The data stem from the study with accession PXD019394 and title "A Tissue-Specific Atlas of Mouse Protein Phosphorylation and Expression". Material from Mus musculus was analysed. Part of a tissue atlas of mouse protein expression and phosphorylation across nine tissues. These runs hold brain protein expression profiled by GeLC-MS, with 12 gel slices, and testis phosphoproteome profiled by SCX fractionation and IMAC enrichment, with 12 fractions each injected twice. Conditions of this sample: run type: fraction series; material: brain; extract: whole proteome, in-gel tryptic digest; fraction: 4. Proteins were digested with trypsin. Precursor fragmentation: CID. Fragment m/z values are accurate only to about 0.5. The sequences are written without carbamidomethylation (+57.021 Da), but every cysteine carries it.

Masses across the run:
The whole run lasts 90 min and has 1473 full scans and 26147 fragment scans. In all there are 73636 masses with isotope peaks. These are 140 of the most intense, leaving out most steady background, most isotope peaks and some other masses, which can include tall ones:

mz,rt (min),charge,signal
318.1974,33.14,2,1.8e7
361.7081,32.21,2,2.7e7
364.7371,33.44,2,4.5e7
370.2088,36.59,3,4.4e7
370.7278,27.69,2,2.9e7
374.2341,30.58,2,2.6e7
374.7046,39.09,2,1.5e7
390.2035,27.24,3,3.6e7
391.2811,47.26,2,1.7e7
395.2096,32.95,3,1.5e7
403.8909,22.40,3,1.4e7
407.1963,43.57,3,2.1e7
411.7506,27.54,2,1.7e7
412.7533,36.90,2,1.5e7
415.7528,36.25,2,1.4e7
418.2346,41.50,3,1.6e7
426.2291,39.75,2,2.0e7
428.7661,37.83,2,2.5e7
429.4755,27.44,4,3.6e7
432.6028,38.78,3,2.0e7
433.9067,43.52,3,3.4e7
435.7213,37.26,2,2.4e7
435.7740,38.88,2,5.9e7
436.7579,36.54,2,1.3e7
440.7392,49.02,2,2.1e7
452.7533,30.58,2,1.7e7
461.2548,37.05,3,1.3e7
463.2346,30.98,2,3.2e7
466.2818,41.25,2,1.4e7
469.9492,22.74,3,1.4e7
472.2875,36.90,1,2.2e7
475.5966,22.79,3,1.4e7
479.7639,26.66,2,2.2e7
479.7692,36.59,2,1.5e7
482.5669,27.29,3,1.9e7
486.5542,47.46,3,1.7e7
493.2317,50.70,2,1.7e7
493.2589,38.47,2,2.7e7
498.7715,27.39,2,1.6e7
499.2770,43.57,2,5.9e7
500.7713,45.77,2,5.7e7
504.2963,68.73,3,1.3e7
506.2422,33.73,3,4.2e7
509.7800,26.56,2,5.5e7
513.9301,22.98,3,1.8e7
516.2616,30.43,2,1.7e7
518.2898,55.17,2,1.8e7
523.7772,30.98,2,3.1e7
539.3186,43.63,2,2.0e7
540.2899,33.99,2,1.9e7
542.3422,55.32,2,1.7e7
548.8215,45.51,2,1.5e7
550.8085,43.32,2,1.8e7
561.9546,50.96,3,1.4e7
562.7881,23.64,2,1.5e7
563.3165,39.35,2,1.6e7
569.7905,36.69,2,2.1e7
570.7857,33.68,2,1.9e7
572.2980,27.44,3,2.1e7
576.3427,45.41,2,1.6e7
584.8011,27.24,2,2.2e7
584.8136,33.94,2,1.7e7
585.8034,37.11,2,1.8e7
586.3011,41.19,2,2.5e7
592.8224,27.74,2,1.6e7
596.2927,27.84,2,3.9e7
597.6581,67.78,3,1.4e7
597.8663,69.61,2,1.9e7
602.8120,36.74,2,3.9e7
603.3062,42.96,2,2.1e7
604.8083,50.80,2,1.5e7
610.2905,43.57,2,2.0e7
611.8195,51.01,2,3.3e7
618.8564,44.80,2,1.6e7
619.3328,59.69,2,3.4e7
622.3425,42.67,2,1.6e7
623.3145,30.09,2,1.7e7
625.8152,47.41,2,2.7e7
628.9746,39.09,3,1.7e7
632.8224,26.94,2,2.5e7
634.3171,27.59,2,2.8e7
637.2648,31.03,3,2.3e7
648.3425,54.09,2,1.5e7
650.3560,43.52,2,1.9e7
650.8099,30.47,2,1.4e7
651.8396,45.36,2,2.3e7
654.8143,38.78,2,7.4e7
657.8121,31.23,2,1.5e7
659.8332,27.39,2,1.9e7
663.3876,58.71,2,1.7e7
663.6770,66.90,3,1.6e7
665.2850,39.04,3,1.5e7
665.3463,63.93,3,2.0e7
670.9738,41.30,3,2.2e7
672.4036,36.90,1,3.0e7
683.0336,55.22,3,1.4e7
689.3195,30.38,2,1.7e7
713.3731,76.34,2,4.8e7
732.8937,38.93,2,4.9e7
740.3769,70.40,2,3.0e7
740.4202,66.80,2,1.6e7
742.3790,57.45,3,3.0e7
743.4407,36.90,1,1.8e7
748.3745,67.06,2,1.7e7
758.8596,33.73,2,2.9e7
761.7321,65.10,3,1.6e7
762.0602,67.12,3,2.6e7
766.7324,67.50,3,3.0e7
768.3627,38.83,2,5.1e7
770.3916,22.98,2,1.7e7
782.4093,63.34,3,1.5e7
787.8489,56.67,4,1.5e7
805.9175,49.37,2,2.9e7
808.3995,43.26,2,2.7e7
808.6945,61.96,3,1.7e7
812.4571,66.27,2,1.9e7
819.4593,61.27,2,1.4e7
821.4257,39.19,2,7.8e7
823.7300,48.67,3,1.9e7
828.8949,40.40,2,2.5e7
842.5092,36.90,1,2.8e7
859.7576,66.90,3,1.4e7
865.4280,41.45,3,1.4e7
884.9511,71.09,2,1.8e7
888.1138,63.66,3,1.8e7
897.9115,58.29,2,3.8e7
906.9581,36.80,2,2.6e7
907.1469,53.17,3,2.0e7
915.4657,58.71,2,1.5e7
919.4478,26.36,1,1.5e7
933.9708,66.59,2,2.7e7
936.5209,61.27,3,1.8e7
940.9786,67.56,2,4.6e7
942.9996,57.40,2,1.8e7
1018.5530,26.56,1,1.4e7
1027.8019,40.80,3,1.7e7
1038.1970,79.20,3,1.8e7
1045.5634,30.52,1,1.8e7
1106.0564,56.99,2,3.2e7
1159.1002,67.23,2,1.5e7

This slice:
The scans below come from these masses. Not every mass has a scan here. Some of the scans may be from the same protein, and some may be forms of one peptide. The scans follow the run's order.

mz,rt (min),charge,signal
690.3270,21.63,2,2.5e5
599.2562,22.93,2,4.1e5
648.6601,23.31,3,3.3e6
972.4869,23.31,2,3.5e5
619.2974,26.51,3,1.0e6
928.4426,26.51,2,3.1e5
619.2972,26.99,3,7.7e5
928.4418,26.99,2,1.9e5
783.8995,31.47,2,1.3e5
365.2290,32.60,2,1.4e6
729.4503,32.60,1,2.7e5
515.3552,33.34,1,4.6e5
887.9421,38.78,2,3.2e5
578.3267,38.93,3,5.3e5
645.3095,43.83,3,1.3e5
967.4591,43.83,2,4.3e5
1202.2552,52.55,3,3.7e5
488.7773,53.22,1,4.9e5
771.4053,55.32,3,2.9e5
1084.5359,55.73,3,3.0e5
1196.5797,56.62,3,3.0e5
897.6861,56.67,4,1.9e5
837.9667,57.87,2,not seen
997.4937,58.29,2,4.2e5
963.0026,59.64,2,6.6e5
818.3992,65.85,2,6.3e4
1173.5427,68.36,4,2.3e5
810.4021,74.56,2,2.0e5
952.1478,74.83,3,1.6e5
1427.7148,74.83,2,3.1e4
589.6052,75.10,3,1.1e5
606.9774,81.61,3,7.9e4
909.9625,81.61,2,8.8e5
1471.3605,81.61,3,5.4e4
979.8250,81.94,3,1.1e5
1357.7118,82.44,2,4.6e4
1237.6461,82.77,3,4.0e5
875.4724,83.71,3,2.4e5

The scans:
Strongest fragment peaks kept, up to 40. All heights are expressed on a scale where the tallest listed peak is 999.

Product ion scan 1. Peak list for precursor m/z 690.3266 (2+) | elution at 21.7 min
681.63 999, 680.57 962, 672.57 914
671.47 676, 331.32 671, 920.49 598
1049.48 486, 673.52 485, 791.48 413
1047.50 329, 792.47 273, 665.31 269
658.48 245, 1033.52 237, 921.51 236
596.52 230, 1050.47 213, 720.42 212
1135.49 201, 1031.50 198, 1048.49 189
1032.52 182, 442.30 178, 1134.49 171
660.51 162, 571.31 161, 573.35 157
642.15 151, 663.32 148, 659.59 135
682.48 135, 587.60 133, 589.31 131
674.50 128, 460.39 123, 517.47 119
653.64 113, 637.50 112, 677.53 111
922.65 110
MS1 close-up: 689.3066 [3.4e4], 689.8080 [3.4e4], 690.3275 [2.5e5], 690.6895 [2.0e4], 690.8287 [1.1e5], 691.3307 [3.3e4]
Matches:
  TSGTLEAM(+15.99)NQPSK (firm, 99%)
Explained peaks: 331.32 -> y3; 442.30 -> b5-18 or y4-17; 460.39 -> b5; 517.47 -> y9^2; 571.31 -> b6-18; 573.35 -> y5; 589.31 -> b6; 596.52 -> y11^2; 660.51 -> b7; 681.63 -> prec-18^2; 720.42 -> y6; 791.48 -> y7; 792.47 -> y7 iso1; 920.49 -> y8; 921.51 -> b9; 922.65 -> b9 iso1; 1031.50 -> b10-18; 1033.52 -> y9; 1049.48 -> b10; 1050.47 -> b10 iso1; 1134.49 -> y10

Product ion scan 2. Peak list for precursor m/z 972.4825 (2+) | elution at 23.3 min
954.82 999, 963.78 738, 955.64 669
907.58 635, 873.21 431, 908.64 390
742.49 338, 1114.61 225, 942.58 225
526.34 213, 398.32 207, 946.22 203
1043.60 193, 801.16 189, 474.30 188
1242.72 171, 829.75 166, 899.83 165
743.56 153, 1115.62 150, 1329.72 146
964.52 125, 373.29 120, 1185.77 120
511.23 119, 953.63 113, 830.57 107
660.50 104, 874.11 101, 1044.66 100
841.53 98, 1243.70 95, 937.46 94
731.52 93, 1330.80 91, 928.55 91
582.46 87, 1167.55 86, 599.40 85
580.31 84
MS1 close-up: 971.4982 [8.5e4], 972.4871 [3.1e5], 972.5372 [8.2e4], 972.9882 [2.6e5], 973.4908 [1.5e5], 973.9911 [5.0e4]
Matches:
  QASGPSSSGAATTVSEKPGPK (firm, 99%)
Explained peaks: 398.32 -> y4; 511.23 -> b6-17; 526.34 -> y5; 742.49 -> y7; 743.56 -> y7 iso1; 801.16 -> y17^2; 829.75 -> y18^2; 841.53 -> y8; 873.21 -> y19^2; 942.58 -> y9; 963.78 -> prec-18^2; 1043.60 -> y10; 1044.66 -> y10 iso1; 1114.61 -> y11; 1115.62 -> y11 iso1; 1185.77 -> y12; 1242.72 -> y13; 1243.70 -> y13 iso1; 1329.72 -> y14; 1330.80 -> y14 iso1

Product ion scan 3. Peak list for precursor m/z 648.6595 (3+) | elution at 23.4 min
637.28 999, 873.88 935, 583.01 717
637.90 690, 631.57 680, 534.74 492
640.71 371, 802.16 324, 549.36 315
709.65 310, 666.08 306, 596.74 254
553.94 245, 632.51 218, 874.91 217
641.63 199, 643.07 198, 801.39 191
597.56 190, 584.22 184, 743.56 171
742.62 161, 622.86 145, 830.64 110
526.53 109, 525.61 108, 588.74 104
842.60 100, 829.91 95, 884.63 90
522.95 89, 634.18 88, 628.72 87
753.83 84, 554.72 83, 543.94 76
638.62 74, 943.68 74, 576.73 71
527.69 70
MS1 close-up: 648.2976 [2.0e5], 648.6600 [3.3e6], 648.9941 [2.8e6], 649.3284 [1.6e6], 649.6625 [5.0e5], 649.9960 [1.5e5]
The same neutral mass as scan 2, in a different charge state and at about the same time. Shared peaks include scan 2's y5, y7, y17^2 and y18^2.
Matches:
  QASGPSSSGAATTVSEKPGPK (good, 90%)
Explained peaks: 526.53 -> y5; 534.74 -> y17^3; 638.62 -> y6-17; 643.07 -> prec-18^3; 742.62 -> y7; 801.39 -> y17^2; 829.91 -> y18^2; 830.64 -> b10

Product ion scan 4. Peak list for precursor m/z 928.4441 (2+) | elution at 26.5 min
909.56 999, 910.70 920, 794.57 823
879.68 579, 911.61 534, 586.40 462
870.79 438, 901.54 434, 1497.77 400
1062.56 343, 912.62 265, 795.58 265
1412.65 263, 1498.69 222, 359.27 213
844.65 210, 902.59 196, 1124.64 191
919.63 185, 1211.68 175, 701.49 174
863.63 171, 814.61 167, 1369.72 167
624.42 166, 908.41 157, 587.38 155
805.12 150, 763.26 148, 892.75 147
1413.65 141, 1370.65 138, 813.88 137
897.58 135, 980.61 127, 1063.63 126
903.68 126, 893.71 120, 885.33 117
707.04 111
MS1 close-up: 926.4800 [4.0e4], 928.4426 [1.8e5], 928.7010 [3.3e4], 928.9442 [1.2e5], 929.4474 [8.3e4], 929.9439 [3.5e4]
Matches:
  TQTISNSGSAN(+0.98)GIHQPDK (firm, 98%)
Explained peaks: 359.27 -> y3; 624.42 -> y5; 707.04 -> y14^2; 794.57 -> y7; 795.58 -> y7 iso1; 805.12 -> y16-18^2; 813.88 -> y16^2; 909.56 -> y8; 919.63 -> prec-18^2; 980.61 -> y9; 1062.56 -> b11; 1063.63 -> b11 iso1; 1124.64 -> y11; 1211.68 -> y12; 1369.72 -> b14; 1370.65 -> b14 iso1; 1412.65 -> y14; 1413.65 -> y14 iso1; 1497.77 -> b15; 1498.69 -> b15 iso1

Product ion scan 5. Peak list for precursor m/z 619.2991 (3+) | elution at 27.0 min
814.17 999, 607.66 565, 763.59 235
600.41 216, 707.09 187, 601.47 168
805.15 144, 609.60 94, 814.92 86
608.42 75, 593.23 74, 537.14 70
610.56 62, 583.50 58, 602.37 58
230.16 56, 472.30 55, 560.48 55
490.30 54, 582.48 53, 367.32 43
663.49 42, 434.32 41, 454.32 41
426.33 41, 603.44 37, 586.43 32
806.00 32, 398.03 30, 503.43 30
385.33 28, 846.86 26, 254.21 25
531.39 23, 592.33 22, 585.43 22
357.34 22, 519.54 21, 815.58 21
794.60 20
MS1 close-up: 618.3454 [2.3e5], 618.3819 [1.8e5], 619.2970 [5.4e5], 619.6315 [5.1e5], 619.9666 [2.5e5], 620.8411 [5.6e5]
Matches:
  TQTISNSGSAN(+0.98)GIHQPDK (tentative, 45%)
  TQTISN(+0.98)SGSANGIHQPDK (speculative, 35%)
Explained peaks, assuming the first: 230.16 -> b2; 426.33 -> b4-18; 531.39 -> b5; 607.66 -> b13-18^2; 663.49 -> y13^2; 707.09 -> y14^2; 763.59 -> y15^2; 794.60 -> y7; 805.15 -> y16-18^2; 814.17 -> y16^2

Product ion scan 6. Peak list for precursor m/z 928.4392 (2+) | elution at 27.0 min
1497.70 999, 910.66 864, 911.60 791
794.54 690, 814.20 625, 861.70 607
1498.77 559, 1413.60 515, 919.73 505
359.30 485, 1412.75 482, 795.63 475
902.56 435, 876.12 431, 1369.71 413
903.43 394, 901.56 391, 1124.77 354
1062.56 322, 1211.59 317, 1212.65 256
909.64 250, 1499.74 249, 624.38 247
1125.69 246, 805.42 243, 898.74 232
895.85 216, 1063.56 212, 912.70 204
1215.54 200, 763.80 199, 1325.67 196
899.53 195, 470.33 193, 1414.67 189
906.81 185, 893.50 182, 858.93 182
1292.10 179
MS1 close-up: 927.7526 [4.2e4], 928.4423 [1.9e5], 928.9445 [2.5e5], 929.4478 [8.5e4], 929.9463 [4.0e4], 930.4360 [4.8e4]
The same precursor as scan 4. Shared peaks include scan 4's y3, y5, y7, y8, y11, y12, y14 and y16^2.
Matches:
  TQTISNSGSAN(+0.98)GIHQPDK (firm, 98%)
Explained peaks: 359.30 -> y3; 470.33 -> y4-17; 624.38 -> y5; 763.80 -> y15^2; 794.54 -> y7; 814.20 -> y16^2; 909.64 -> y8; 919.73 -> prec-18^2; 1062.56 -> b11; 1063.56 -> b11 iso1; 1124.77 -> y11; 1125.69 -> y11 iso1; 1211.59 -> y12; 1212.65 -> y12 iso1; 1215.54 -> b13-17; 1325.67 -> y13; 1369.71 -> b14; 1412.75 -> y14; 1413.60 -> y14 iso1; 1497.70 -> b15; 1498.77 -> b15 iso1

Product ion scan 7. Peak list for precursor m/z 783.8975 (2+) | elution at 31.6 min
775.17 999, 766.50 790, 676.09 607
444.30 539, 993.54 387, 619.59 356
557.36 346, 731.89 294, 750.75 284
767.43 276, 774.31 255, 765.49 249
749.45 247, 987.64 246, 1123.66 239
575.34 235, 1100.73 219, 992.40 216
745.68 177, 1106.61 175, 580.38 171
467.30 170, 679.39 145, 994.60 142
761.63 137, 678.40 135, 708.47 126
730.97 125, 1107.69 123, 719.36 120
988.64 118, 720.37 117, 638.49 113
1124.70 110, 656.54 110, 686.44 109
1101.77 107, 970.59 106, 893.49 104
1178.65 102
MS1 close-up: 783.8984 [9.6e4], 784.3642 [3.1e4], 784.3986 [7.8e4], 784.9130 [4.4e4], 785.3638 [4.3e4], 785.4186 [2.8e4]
Matches:
  SELHIQNAVGENQK (firm, 99%)
Explained peaks: 467.30 -> b4; 557.36 -> y5-18; 575.34 -> y5; 580.38 -> b5; 619.59 -> y11^2; 676.09 -> y12^2; 708.47 -> b6; 745.68 -> y7; 775.17 -> prec-18^2; 893.49 -> b8; 970.59 -> y9-17; 987.64 -> y9; 988.64 -> y9 iso1; 992.40 -> b9; 1100.73 -> y10; 1101.77 -> y10 iso1; 1178.65 -> b11

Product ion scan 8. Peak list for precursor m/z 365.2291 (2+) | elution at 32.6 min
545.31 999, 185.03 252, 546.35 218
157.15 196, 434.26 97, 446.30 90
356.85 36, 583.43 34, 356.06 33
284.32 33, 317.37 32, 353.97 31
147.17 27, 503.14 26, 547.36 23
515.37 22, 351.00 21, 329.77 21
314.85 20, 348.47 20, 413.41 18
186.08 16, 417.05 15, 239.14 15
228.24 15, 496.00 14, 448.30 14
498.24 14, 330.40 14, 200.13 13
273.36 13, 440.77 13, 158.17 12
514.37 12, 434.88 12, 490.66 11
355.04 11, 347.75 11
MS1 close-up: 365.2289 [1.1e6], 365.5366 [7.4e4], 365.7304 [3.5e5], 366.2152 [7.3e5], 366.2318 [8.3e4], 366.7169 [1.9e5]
Matches:
  ALVEGIK (good, 95%)
Explained peaks: 147.17 -> y1; 157.15 -> a2; 185.03 -> b2; 284.32 -> b3; 317.37 -> y3; 329.77 -> y6^2; 446.30 -> y4; 545.31 -> y5; 546.35 -> y5 iso1; 583.43 -> b6

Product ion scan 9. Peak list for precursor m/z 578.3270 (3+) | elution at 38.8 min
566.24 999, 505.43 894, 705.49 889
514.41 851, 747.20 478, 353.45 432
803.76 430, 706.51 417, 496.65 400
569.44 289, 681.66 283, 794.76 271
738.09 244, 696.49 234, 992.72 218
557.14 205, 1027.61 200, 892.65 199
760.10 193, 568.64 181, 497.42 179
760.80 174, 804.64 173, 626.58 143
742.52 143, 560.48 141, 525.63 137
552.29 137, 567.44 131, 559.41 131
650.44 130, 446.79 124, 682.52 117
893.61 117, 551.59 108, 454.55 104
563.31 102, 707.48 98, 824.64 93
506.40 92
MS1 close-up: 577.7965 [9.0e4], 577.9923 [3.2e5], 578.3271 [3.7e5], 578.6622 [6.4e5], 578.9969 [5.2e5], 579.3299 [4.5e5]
Matches:
  NVGKDPLTTTPPPPVAK via the M+1 peak (tentative, 40%)
Explained peaks: 353.45 -> y7^2; 454.55 -> y9^2; 514.41 -> b5 or b10^2; 696.49 -> a7; 705.49 -> y7; 706.51 -> y7 iso1; 760.10 -> y15^2; 1027.61 -> b10

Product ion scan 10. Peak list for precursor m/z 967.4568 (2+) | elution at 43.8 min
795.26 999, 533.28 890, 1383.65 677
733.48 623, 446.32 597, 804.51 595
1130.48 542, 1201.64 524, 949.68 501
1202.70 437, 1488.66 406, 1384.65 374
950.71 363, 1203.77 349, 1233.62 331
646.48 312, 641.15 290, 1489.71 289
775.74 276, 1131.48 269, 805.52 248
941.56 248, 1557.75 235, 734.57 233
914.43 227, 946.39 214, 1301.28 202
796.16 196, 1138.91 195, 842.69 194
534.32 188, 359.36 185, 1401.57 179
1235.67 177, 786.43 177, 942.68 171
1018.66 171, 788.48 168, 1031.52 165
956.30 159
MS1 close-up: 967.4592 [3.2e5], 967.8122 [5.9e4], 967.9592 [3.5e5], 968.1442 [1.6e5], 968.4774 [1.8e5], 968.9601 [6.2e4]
Matches:
  (-17.03)-QSSVTSQSQDVASLSSPSR (firm, 99%)
Explained peaks: 359.36 -> y3; 446.32 -> y4; 533.28 -> y5; 534.32 -> y5 iso1; 646.48 -> y6; 733.48 -> y7; 734.57 -> y7 iso1; 775.74 -> y15^2; 786.43 -> y8-18; 788.48 -> b8; 804.51 -> y8; 805.52 -> y8 iso1; 1018.66 -> y10; 1031.52 -> b10; 1130.48 -> b11; 1131.48 -> b11 iso1; 1201.64 -> b12; 1202.70 -> b12 iso1; 1233.62 -> y12; 1383.65 -> b14-18; 1384.65 -> b14-18 iso1; 1401.57 -> b14; 1488.66 -> b15; 1489.71 -> b15 iso1; 1557.75 -> b16-18

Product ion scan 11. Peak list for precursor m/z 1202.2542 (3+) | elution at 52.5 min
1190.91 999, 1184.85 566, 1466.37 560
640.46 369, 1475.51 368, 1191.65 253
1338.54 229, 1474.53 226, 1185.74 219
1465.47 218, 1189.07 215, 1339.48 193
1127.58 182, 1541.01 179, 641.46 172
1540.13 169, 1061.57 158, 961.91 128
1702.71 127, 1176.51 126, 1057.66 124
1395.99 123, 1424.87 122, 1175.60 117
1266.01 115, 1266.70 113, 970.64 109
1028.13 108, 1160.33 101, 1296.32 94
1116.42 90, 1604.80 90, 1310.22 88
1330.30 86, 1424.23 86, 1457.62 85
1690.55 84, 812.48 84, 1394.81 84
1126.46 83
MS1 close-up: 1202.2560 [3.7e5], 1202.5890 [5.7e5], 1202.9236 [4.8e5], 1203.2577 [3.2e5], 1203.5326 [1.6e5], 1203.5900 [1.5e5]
Matches:
  QPTAEGSGSDTHSVESLTAQNLSLHSGTATPPLTGR (good, 90%)
Explained peaks: 640.46 -> y6; 641.46 -> y6 iso1; 812.48 -> y8; 961.91 -> y19^2; 970.64 -> y10; 1057.66 -> y11; 1061.57 -> y21^2; 1126.46 -> y22^2; 1127.58 -> y34^3; 1175.60 -> y23^2; 1338.54 -> y26^2; 1394.81 -> y14; 1395.99 -> y27^2; 1465.47 -> b15-18; 1540.13 -> y31^2; 1690.55 -> y34^2

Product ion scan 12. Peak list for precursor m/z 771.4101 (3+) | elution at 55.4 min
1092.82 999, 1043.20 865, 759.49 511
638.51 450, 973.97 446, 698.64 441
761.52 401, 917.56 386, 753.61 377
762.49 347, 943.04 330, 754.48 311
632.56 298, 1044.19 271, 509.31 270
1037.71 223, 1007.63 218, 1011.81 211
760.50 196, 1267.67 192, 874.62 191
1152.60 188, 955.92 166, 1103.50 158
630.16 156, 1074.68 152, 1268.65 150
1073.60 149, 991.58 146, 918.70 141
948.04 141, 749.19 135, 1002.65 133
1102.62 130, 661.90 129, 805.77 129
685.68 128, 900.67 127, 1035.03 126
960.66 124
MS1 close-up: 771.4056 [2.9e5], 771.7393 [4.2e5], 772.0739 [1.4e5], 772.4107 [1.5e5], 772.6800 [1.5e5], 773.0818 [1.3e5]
Matches:
  KVAEQTFIKDDYLETLSSPK (good, 90%)
Explained peaks: 632.56 -> y6; 638.51 -> b11^2; 698.64 -> y12^2; 761.52 -> y7; 874.62 -> y8; 900.67 -> b8-17; 917.56 -> b8; 918.70 -> b8 iso1; 943.04 -> y16^2; 948.04 -> b16^2; 991.58 -> b17^2; 1007.63 -> y17^2; 1037.71 -> y9; 1043.20 -> y18^2; 1074.68 -> b19-18^2; 1092.82 -> y19^2; 1152.60 -> y10; 1267.67 -> y11; 1268.65 -> y11 iso1

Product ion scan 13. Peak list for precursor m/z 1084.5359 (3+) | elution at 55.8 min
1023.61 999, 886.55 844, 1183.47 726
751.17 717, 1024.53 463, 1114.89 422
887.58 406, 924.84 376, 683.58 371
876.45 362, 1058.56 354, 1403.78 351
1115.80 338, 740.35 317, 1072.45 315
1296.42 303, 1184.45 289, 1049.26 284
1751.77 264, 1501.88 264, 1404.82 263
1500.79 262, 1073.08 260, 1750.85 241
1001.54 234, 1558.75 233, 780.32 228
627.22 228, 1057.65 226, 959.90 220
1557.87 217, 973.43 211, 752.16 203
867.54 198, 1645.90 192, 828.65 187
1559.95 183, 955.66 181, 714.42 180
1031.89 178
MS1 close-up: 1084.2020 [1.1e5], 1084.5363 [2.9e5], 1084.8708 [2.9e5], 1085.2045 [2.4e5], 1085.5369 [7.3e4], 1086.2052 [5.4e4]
Matches:
  RGEIEELQ(+0.98)HCLLQSGPPPADHPEAAETLR (tentative, 45%)
  RGEIEELQHCLLQ(+0.98)SGPPPADHPEAAETLR (speculative, 30%)
Explained peaks, assuming the first: 627.22 -> b10^2; 714.42 -> b6; 740.35 -> b12^2; 751.17 -> y14^2; 867.54 -> b15-18^2; 876.45 -> b15^2; 886.55 -> y8; 887.58 -> y8 iso1; 924.84 -> b16^2; 973.43 -> b17^2; 1023.61 -> y9; 1024.53 -> y9 iso1; 1057.65 -> b19^2; 1114.89 -> b20^2; 1183.47 -> b21^2; 1296.42 -> b23^2; 1403.78 -> y13; 1404.82 -> y13 iso1; 1500.79 -> y14; 1501.88 -> y14 iso1; 1557.87 -> y15; 1558.75 -> y15 iso1

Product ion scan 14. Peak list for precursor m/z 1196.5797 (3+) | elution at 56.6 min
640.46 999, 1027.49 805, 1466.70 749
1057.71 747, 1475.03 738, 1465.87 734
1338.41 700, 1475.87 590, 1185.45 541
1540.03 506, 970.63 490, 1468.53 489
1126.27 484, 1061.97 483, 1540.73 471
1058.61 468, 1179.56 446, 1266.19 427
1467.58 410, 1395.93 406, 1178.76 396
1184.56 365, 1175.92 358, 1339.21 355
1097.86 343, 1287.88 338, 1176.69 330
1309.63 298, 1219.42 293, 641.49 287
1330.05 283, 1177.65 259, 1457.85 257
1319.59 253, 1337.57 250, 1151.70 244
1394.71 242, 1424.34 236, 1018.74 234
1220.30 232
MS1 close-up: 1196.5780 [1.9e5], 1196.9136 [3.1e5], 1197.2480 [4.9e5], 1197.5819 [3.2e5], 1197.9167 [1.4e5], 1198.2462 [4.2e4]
Against scan 11, this peptide measures about 17.02 Da lighter. Shared peaks include that scan's y10, y11, y14, y21^2, y22^2, y23^2, y27^2 and y31^2.
Matches:
  (-17.03)-QPTAEGSGSDTHSVESLTAQNLSLHSGTATPPLTGR (good, 90%)
Explained peaks: 640.46 -> y6; 641.49 -> y6 iso1; 970.63 -> y10; 1057.71 -> y11; 1058.61 -> y11 iso1; 1061.97 -> y21^2; 1097.86 -> b22^2; 1126.27 -> y22^2; 1151.70 -> b12; 1175.92 -> y23^2; 1219.42 -> y24^2; 1266.19 -> b25^2; 1287.88 -> y25^2; 1309.63 -> b26^2 or a14; 1319.59 -> b14-18; 1337.57 -> b14; 1338.41 -> y26^2 or b27^2; 1394.71 -> y14; 1395.93 -> y27^2; 1424.34 -> b29^2; 1466.70 -> b15; 1467.58 -> b15 iso1; 1475.03 -> b30^2; 1540.03 -> y31^2

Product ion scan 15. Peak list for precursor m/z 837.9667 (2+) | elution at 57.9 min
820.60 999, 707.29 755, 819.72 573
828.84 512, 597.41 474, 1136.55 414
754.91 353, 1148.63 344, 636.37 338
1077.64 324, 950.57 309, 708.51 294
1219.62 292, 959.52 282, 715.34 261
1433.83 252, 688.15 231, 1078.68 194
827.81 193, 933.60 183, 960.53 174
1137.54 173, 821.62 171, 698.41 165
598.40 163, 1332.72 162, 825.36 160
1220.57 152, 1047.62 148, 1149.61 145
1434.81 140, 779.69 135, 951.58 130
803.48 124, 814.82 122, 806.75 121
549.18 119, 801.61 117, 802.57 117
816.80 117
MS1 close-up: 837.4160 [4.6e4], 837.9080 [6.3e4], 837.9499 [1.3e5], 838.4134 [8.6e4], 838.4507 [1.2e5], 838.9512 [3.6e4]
Matches:
  YVAFGQLIEGTHVLK (tentative, 45%)
  LQTGLDVNVRFTGVR (speculative, 20%)
Explained peaks, assuming the first: 597.41 -> y5; 598.40 -> y5 iso1; 707.29 -> y13^2; 779.69 -> b7; 828.84 -> prec-18^2

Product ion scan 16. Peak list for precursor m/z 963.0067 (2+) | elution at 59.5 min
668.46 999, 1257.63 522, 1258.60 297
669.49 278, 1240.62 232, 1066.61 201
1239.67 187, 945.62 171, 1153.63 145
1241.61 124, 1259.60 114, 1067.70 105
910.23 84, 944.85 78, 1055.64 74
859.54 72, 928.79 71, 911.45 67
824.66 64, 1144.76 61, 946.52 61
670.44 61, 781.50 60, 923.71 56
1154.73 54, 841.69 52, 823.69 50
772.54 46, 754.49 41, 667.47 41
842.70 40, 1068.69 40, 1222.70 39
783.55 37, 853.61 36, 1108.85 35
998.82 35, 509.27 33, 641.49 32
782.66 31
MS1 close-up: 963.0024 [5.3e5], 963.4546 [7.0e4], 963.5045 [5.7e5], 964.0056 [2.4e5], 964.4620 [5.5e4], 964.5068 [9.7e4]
Matches:
  VSLSNALSSPTSLPPAAAGQG (good, 90%)
Explained peaks: 667.47 -> b7-18; 668.46 -> y8 or b7-17; 754.49 -> b8-18; 772.54 -> b8; 781.50 -> y9; 782.66 -> y9 iso1; 859.54 -> b9; 1066.61 -> y12; 1067.70 -> y12 iso1; 1144.76 -> b12; 1153.63 -> y13; 1154.73 -> y13 iso1; 1222.70 -> y14-18; 1239.67 -> b13-18; 1240.62 -> y14; 1241.61 -> y14 iso1; 1257.63 -> b13; 1258.60 -> b13 iso1

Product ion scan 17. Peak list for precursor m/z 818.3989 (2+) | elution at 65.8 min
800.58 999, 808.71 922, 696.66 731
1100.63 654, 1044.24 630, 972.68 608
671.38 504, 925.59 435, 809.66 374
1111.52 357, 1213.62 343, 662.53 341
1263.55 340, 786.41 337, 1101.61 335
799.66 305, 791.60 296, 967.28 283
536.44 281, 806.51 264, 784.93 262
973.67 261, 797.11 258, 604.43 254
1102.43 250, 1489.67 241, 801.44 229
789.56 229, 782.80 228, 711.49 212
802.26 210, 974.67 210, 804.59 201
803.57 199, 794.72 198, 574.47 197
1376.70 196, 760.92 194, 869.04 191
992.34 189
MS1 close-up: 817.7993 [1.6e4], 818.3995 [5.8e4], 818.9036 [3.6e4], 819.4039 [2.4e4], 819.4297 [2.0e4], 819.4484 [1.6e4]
Matches:
  FFQLQM(+15.99)CEYLLK (firm, 99%)
Explained peaks: 536.44 -> b4 or y4; 671.38 -> y10^2; 972.68 -> y7; 973.67 -> y7 iso1; 1100.63 -> y8; 1101.61 -> y8 iso1; 1213.62 -> y9; 1263.55 -> b9; 1376.70 -> b10; 1489.67 -> b11

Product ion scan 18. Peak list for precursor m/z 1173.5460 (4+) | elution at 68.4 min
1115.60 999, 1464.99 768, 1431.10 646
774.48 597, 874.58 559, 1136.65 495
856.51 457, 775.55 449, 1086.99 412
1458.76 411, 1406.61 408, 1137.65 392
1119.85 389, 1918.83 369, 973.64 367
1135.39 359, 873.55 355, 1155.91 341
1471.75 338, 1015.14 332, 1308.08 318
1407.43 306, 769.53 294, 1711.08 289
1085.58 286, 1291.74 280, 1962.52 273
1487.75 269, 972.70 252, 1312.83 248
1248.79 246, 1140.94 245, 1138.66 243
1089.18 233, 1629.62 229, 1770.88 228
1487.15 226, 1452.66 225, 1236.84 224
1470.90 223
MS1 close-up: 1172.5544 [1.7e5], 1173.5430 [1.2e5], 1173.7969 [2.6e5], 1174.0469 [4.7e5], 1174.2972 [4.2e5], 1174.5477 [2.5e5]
Matches:
  VITPYQDGPDISSM(+15.99)QVEDGEVFFKEEINMEPNYSETMFKK via the M+3 peak (tentative, 45%)
  VITPYQDGPDISSMQVEDGEVFFKEEINM(+15.99)EPNYSETMFKK via the M+3 peak (speculative, 10%)
  VITPYQDGPDISSMQVEDGEVFFKEEINMEPNYSETM(+15.99)FKK via the M+3 peak (speculative, 5%)
Explained peaks, assuming the first: 856.51 -> b8-18; 874.58 -> b8 or b16^2; 1291.74 -> y33^3; 1406.61 -> y23^2; 1487.75 -> y12-17

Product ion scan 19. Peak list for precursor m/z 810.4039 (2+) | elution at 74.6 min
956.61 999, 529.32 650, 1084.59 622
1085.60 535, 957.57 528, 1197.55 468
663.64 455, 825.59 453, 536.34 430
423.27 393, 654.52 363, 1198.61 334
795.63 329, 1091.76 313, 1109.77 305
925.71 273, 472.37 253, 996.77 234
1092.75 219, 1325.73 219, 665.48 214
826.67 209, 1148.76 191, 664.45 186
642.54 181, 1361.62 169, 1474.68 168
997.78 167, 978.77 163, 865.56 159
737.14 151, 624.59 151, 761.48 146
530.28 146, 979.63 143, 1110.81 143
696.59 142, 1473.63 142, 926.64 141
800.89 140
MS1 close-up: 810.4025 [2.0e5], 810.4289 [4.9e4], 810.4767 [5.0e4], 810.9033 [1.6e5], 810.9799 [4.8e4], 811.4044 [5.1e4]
Relative to scan 17, the neutral mass is about 15.99 Da lighter. Moved by the same mass, divided by the ion's charge: scan 17's b11 to 1473.63, y7 to 956.61, y8 to 1084.59, y9 to 1197.55, y10^2 to 663.64.
Matches:
  FFQLQMCEYLLK (firm, 99%)
Explained peaks: 423.27 -> b3; 536.34 -> b4 or y4; 663.64 -> y10^2; 664.45 -> b5; 665.48 -> y5; 737.14 -> y11^2; 825.59 -> y6; 826.67 -> y6 iso1; 956.61 -> y7; 957.57 -> y7 iso1; 1084.59 -> y8; 1085.60 -> y8 iso1; 1197.55 -> y9; 1198.61 -> y9 iso1; 1325.73 -> y10; 1473.63 -> b11

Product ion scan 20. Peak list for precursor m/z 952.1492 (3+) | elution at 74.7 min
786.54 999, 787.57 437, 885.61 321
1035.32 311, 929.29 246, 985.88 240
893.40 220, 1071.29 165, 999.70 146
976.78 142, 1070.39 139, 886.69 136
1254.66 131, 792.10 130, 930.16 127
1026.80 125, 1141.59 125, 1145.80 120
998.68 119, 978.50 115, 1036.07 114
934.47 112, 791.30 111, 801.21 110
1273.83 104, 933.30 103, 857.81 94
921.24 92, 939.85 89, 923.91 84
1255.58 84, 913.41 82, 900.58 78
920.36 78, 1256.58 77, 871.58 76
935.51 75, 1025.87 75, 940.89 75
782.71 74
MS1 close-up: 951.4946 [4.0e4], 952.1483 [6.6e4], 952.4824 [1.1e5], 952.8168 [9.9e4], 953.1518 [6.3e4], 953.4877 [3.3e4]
Matches:
  YNTDAM(+15.99)STAVALNNVQFLVPIDGGVTK (good, 90%)
Explained peaks: 786.54 -> y8; 787.57 -> y8 iso1; 801.21 -> y15^2; 857.81 -> y16^2; 885.61 -> y9; 886.69 -> y9 iso1; 893.40 -> y17^2; 900.58 -> b8; 929.29 -> b17^2; 976.78 -> b18-18^2; 985.88 -> b18^2; 998.68 -> y10; 1035.32 -> b19^2; 1141.59 -> b11; 1145.80 -> y11; 1254.66 -> b12 or b24^2; 1273.83 -> y12

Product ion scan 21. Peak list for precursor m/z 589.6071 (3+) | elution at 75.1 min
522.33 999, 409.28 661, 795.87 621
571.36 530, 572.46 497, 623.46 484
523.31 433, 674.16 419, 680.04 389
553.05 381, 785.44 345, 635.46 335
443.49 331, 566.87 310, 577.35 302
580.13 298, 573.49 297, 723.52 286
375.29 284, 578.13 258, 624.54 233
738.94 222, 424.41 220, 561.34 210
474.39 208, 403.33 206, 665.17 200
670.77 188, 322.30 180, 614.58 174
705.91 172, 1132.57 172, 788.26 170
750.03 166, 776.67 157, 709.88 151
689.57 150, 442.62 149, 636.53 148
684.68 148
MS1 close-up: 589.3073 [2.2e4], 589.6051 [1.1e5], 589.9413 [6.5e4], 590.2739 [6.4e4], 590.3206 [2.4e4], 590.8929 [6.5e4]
Matches:
  EYQN(+0.98)GDGFGYLLSFR (fair, 75%)
Explained peaks: 322.30 -> y2; 403.33 -> b3-18; 409.28 -> y3; 522.33 -> y4; 523.31 -> y4 iso1; 566.87 -> b10^2; 614.58 -> b11-18^2; 623.46 -> b11^2; 635.46 -> y5; 636.53 -> y5 iso1; 670.77 -> b12-18^2; 674.16 -> y12^2; 680.04 -> b12^2; 723.52 -> b13^2; 1132.57 -> b10

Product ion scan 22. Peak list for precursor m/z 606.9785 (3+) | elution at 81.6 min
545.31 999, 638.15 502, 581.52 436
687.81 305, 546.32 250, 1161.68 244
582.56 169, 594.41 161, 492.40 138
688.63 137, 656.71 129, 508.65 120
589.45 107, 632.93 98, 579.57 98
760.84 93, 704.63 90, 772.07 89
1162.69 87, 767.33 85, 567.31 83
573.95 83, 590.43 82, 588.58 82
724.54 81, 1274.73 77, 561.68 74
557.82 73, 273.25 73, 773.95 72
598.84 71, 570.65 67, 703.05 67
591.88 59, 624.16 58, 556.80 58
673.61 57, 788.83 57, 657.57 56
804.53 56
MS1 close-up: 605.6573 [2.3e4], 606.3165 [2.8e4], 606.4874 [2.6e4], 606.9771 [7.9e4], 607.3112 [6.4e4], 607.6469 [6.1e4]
Matches:
  WLLNEFPNFIPTDGR (good, 90%)
Explained peaks: 273.25 -> y5^2; 508.65 -> y9^2; 545.31 -> y5; 546.32 -> y5 iso1; 581.52 -> b9^2; 638.15 -> b10^2; 760.84 -> y13^2; 1161.68 -> b9; 1162.69 -> b9 iso1; 1274.73 -> b10

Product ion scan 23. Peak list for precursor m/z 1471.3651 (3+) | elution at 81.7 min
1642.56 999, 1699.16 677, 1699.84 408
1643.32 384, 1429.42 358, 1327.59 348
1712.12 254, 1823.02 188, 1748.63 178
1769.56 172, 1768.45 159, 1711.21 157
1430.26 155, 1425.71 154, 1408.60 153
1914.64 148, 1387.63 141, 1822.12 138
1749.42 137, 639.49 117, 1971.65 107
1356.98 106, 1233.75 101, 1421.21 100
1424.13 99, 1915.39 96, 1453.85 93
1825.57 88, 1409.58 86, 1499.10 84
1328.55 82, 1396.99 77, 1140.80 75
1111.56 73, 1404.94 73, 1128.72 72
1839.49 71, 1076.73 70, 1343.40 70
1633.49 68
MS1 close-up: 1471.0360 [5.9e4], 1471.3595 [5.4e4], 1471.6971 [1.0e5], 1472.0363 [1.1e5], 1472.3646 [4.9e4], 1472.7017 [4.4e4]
Matches:
  NEVQLNAFVLPEAEPGETYTYDWQLITHPTDYSGEVER via the M+1 peak (tentative, 40%)
  NEVQLNAFVLPEAEPGETYTYDWQ(+0.98)LITHPTDYSGEVER (speculative, 10%)
Explained peaks, assuming the first: 1111.56 -> b10-17; 1128.72 -> b10; 1343.40 -> y22-18^2; 1356.98 -> y35^3; 1408.60 -> b13-17; 1409.58 -> b13-17 iso1; 1425.71 -> b13; 1429.42 -> y24^2; 1633.49 -> y28-18^2; 1642.56 -> y28^2; 1699.16 -> y29^2; 1748.63 -> y30^2; 1822.12 -> y31^2; 1914.64 -> y33^2

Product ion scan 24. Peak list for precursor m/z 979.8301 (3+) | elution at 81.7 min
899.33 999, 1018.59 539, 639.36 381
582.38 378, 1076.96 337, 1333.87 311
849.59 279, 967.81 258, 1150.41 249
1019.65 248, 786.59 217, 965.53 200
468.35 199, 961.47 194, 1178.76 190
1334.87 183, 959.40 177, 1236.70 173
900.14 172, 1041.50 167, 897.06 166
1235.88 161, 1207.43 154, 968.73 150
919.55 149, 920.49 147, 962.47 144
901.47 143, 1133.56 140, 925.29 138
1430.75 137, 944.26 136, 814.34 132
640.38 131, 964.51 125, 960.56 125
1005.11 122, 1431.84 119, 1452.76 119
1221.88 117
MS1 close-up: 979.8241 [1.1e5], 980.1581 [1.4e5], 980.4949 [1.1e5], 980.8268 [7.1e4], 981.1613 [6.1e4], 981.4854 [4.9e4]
Matches:
  FPPETYALVGQQVTLECFAFGNPVPR (good, 90%)
Explained peaks: 468.35 -> y4; 582.38 -> y5; 639.36 -> y6; 640.38 -> y6 iso1; 786.59 -> y7; 901.47 -> b8-18; 919.55 -> b8; 967.81 -> b17^2; 1018.59 -> b9; 1019.65 -> b9 iso1; 1041.50 -> b18^2; 1076.96 -> b19^2; 1150.41 -> b20^2; 1178.76 -> b21^2; 1235.88 -> b22^2; 1333.87 -> b24^2; 1430.75 -> b13; 1431.84 -> b13 iso1

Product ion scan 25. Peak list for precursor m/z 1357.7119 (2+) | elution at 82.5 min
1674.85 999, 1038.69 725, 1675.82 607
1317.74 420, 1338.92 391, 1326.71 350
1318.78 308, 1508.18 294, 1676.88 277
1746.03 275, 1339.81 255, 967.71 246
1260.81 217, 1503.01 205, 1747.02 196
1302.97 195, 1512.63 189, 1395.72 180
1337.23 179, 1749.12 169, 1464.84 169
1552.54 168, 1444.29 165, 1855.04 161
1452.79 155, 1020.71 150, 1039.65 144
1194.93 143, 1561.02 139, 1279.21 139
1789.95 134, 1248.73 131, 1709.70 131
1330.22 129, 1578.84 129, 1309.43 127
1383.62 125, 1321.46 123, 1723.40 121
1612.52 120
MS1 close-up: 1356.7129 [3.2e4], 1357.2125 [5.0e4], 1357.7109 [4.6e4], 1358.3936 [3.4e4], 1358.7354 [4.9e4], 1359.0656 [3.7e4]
Matches:
  KPLDDTLALAPLFGPPLESAFDEQK via the M+2 peak (tentative, 60%)
Explained peaks: 967.71 -> b9; 1020.71 -> b10-18; 1038.69 -> b10; 1039.65 -> b10 iso1; 1248.73 -> b12; 1260.81 -> y11; 1317.74 -> y12; 1318.78 -> y12 iso1; 1395.72 -> b13; 1452.79 -> b14; 1464.84 -> y13; 1674.85 -> y15; 1675.82 -> y15 iso1; 1746.03 -> y16; 1747.02 -> y16 iso1

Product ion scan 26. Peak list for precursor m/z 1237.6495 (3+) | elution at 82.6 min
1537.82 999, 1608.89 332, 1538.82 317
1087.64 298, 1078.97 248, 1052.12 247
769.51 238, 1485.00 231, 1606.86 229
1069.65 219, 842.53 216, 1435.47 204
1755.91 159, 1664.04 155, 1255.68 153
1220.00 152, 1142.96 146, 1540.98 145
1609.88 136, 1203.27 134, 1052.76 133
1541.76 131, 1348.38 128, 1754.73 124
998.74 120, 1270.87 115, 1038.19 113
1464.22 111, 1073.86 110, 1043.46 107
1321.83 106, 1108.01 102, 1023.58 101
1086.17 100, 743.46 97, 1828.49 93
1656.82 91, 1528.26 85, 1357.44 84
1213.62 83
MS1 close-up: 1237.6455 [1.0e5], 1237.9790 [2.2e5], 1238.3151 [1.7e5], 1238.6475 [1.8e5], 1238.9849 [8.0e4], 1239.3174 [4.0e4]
Matches:
  VWVN(+0.98)GVKPGVVQYLGETQFAPGQWAGVVLDDPVGK (fair, 70%)
Explained peaks: 743.46 -> y7; 769.51 -> y15^2; 842.53 -> y8; 998.74 -> y10; 1052.12 -> b19^2; 1069.65 -> y11; 1086.17 -> y21^2; 1087.64 -> b20^2; 1142.96 -> y22^2 or y33^3; 1255.68 -> y12; 1321.83 -> b24^2; 1348.38 -> b25-18^2; 1357.44 -> b25^2; 1435.47 -> b27^2; 1464.22 -> y28^2; 1485.00 -> b28^2; 1528.26 -> y29^2; 1537.82 -> y15; 1538.82 -> y15 iso1; 1540.98 -> b14; 1608.89 -> y16; 1609.88 -> y16 iso1; 1656.82 -> b31^2; 1664.04 -> y32^2; 1754.73 -> b33^2; 1755.91 -> y17

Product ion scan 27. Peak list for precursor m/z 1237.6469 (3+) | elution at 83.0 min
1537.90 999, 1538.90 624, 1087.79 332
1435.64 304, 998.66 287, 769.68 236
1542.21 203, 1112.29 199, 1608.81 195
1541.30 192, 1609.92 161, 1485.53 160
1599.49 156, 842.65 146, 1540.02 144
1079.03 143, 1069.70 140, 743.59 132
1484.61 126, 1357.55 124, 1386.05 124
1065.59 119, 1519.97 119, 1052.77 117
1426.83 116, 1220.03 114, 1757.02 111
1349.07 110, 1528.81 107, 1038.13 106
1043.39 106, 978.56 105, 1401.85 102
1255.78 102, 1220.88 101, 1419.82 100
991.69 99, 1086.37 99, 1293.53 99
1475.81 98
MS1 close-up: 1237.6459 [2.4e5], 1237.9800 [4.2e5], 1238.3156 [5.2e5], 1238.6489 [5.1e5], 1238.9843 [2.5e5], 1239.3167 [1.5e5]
Matches:
  VWVNGVKPGVVQYLGETQ(+0.98)FAPGQWAGVVLDDPVGK (speculative, 25%)
  VWVNGVKPGVVQYLGETQFAPGQ(+0.98)WAGVVLDDPVGK (speculative, 10%)
  VWVN(+0.98)GVKPGVVQYLGETQFAPGQWAGVVLDDPVGK (speculative, 5%)
Explained peaks, assuming the first: 743.59 -> y7; 769.68 -> y15^2; 842.65 -> y8; 978.56 -> b18^2; 998.66 -> y10; 1043.39 -> b19-18^2; 1069.70 -> y11; 1087.79 -> b20^2; 1255.78 -> y12; 1357.55 -> b25^2; 1386.05 -> b26^2; 1426.83 -> b13; 1435.64 -> b27^2; 1519.97 -> y15-18 or y29-18^2; 1528.81 -> y29^2; 1537.90 -> y15; 1538.90 -> y15 iso1; 1541.30 -> b29^2; 1608.81 -> y16; 1609.92 -> y16 iso1

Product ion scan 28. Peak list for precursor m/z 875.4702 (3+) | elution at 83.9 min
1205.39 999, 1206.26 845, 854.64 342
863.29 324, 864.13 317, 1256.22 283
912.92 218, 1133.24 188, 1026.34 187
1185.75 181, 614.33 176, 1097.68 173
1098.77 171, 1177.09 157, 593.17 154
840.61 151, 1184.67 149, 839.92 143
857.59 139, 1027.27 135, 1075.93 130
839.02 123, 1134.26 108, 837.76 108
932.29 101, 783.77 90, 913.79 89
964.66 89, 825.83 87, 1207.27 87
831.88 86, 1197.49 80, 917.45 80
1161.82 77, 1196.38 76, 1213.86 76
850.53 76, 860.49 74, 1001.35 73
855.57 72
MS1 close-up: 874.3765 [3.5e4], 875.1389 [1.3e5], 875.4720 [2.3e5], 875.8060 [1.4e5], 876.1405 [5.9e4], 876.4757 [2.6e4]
Matches:
  LTGSDVNLVAEN(+0.98)LLSPEDIVLFHK (tentative, 55%)
  LTGSDVN(+0.98)LVAENLLSPEDIVLFHK (speculative, 10%)
  LTGSDVNLVAENLLSPEDIVLFHK via the M+1 peak (speculative, 5%)
Explained peaks, assuming the first: 863.29 -> y15^2; 912.92 -> y16^2; 1075.93 -> y19^2; 1097.68 -> y9 or b21^2; 1177.09 -> y21^2; 1184.67 -> y10; 1205.39 -> y22^2; 1256.22 -> y23^2

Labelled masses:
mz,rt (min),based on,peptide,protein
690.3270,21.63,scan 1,TSGTLEAM(+15.99)NQPSK,Asap2
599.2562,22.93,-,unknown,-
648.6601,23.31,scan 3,QASGPSSSGAATTVSEKPGPK,Clip2
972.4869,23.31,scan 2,QASGPSSSGAATTVSEKPGPK,Clip2
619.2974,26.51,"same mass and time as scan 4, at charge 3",TQTISNSGSAN(+0.98)GIHQPDK,Clip2
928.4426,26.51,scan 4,TQTISNSGSAN(+0.98)GIHQPDK,Clip2
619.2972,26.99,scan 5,TQTISNSGSAN(+0.98)GIHQPDK (site uncertain),Clip2
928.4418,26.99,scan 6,TQTISNSGSAN(+0.98)GIHQPDK,Clip2
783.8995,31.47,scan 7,SELHIQNAVGENQK,Cntnap4
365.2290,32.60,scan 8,ALVEGIK,Clip2
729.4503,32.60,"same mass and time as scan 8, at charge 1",ALVEGIK,Clip2
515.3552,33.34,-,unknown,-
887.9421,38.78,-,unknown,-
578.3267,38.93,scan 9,NVGKDPLTTTPPPPVAK via the M+1 peak (only a guess),"Asap2, if the peptide is right"
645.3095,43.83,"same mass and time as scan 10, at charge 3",(-17.03)-QSSVTSQSQDVASLSSPSR,Atp2b2
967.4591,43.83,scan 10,(-17.03)-QSSVTSQSQDVASLSSPSR,Atp2b2
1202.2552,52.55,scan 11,QPTAEGSGSDTHSVESLTAQNLSLHSGTATPPLTGR,Clip2
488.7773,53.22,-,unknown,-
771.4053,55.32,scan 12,KVAEQTFIKDDYLETLSSPK,Sgip1
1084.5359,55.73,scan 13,RGEIEELQ(+0.98)HCLLQSGPPPADHPEAAETLR (only a guess),"Clip2, if the peptide is right"
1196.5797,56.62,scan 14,(-17.03)-QPTAEGSGSDTHSVESLTAQNLSLHSGTATPPLTGR,Clip2
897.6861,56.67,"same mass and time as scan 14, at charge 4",(-17.03)-QPTAEGSGSDTHSVESLTAQNLSLHSGTATPPLTGR,Clip2
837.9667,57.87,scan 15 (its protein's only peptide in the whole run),YVAFGQLIEGTHVLK (only a guess),"Ppil6, if the peptide is right (rests on one peptide)"
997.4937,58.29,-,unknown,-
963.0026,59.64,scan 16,VSLSNALSSPTSLPPAAAGQG,Atp2b2
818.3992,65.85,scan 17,FFQLQM(+15.99)CEYLLK,Asap2
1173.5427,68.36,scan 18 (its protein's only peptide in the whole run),VITPYQDGPDISSM(+15.99)QVEDGEVFFKEEINMEPNYSETMFKK via the M+3 peak (only a guess),"Ibtk, if the peptide is right (rests on one peptide)"
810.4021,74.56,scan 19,FFQLQMCEYLLK,Asap2
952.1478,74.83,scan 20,YNTDAM(+15.99)STAVALNNVQFLVPIDGGVTK,Sgip1
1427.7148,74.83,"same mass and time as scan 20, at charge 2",YNTDAM(+15.99)STAVALNNVQFLVPIDGGVTK,Sgip1
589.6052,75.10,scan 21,EYQN(+0.98)GDGFGYLLSFR (uncertain),"Cntn2, if the peptide is right"
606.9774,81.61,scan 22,WLLNEFPNFIPTDGR,Cntn2
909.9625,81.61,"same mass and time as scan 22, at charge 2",WLLNEFPNFIPTDGR,Cntn2
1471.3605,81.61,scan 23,NEVQLNAFVLPEAEPGETYTYDWQLITHPTDYSGEVER via the M+1 peak (only a guess),"Kiaa0319l, if the peptide is right"
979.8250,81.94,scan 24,FPPETYALVGQQVTLECFAFGNPVPR,Cntn2
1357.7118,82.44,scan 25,KPLDDTLALAPLFGPPLESAFDEQK via the M+2 peak (uncertain),"Sgip1, if the peptide is right"
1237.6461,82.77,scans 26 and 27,VWVN(+0.98)GVKPGVVQYLGETQFAPGQWAGVVLDDPVGK (uncertain),"Clip2, if the peptide is right"
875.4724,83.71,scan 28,LTGSDVNLVAEN(+0.98)LLSPEDIVLFHK (uncertain),"Ldlr, if the peptide is right"

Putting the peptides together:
- Scans 1, 17 and 19: 2 peptides of Arf-GAP with SH3 domain, ANK repeat and PH domain-containing protein 2 (Asap2, Q7SIG6). These scans cover residues 193-204 and 811-823 of its 958 residues. Scan 9 may belong here too.
- Scans 2, 3, 4, 5, 6, 8, 11 and 14: 4 peptides of CAP-Gly domain-containing linker protein 2 (Clip2, Q9Z0H8). These scans cover residues 48-68, 149-184, 652-658 and 1022-1039 of its 1047 residues. Scans 13, 26 and 27 may belong here too.
- Scans 10 and 16: 2 peptides of Calcium-transporting ATPase (Atp2b2, S4R1C4). These scans cover residues 1115-1154 of its 1154 residues.
- Scans 12 and 20: 2 peptides of SH3-containing GRB2-like protein 3-interacting protein 1 (Sgip1, Q8VD37). These scans cover residues 381-400 and 687-713 of its 806 residues. Scan 25 may belong here too.
- Scans 22 and 24: 2 peptides of Contactin-2 (Cntn2, Q61330). These scans cover residues 170-184 and 247-272 of its 1040 residues. Scan 21 may belong here too.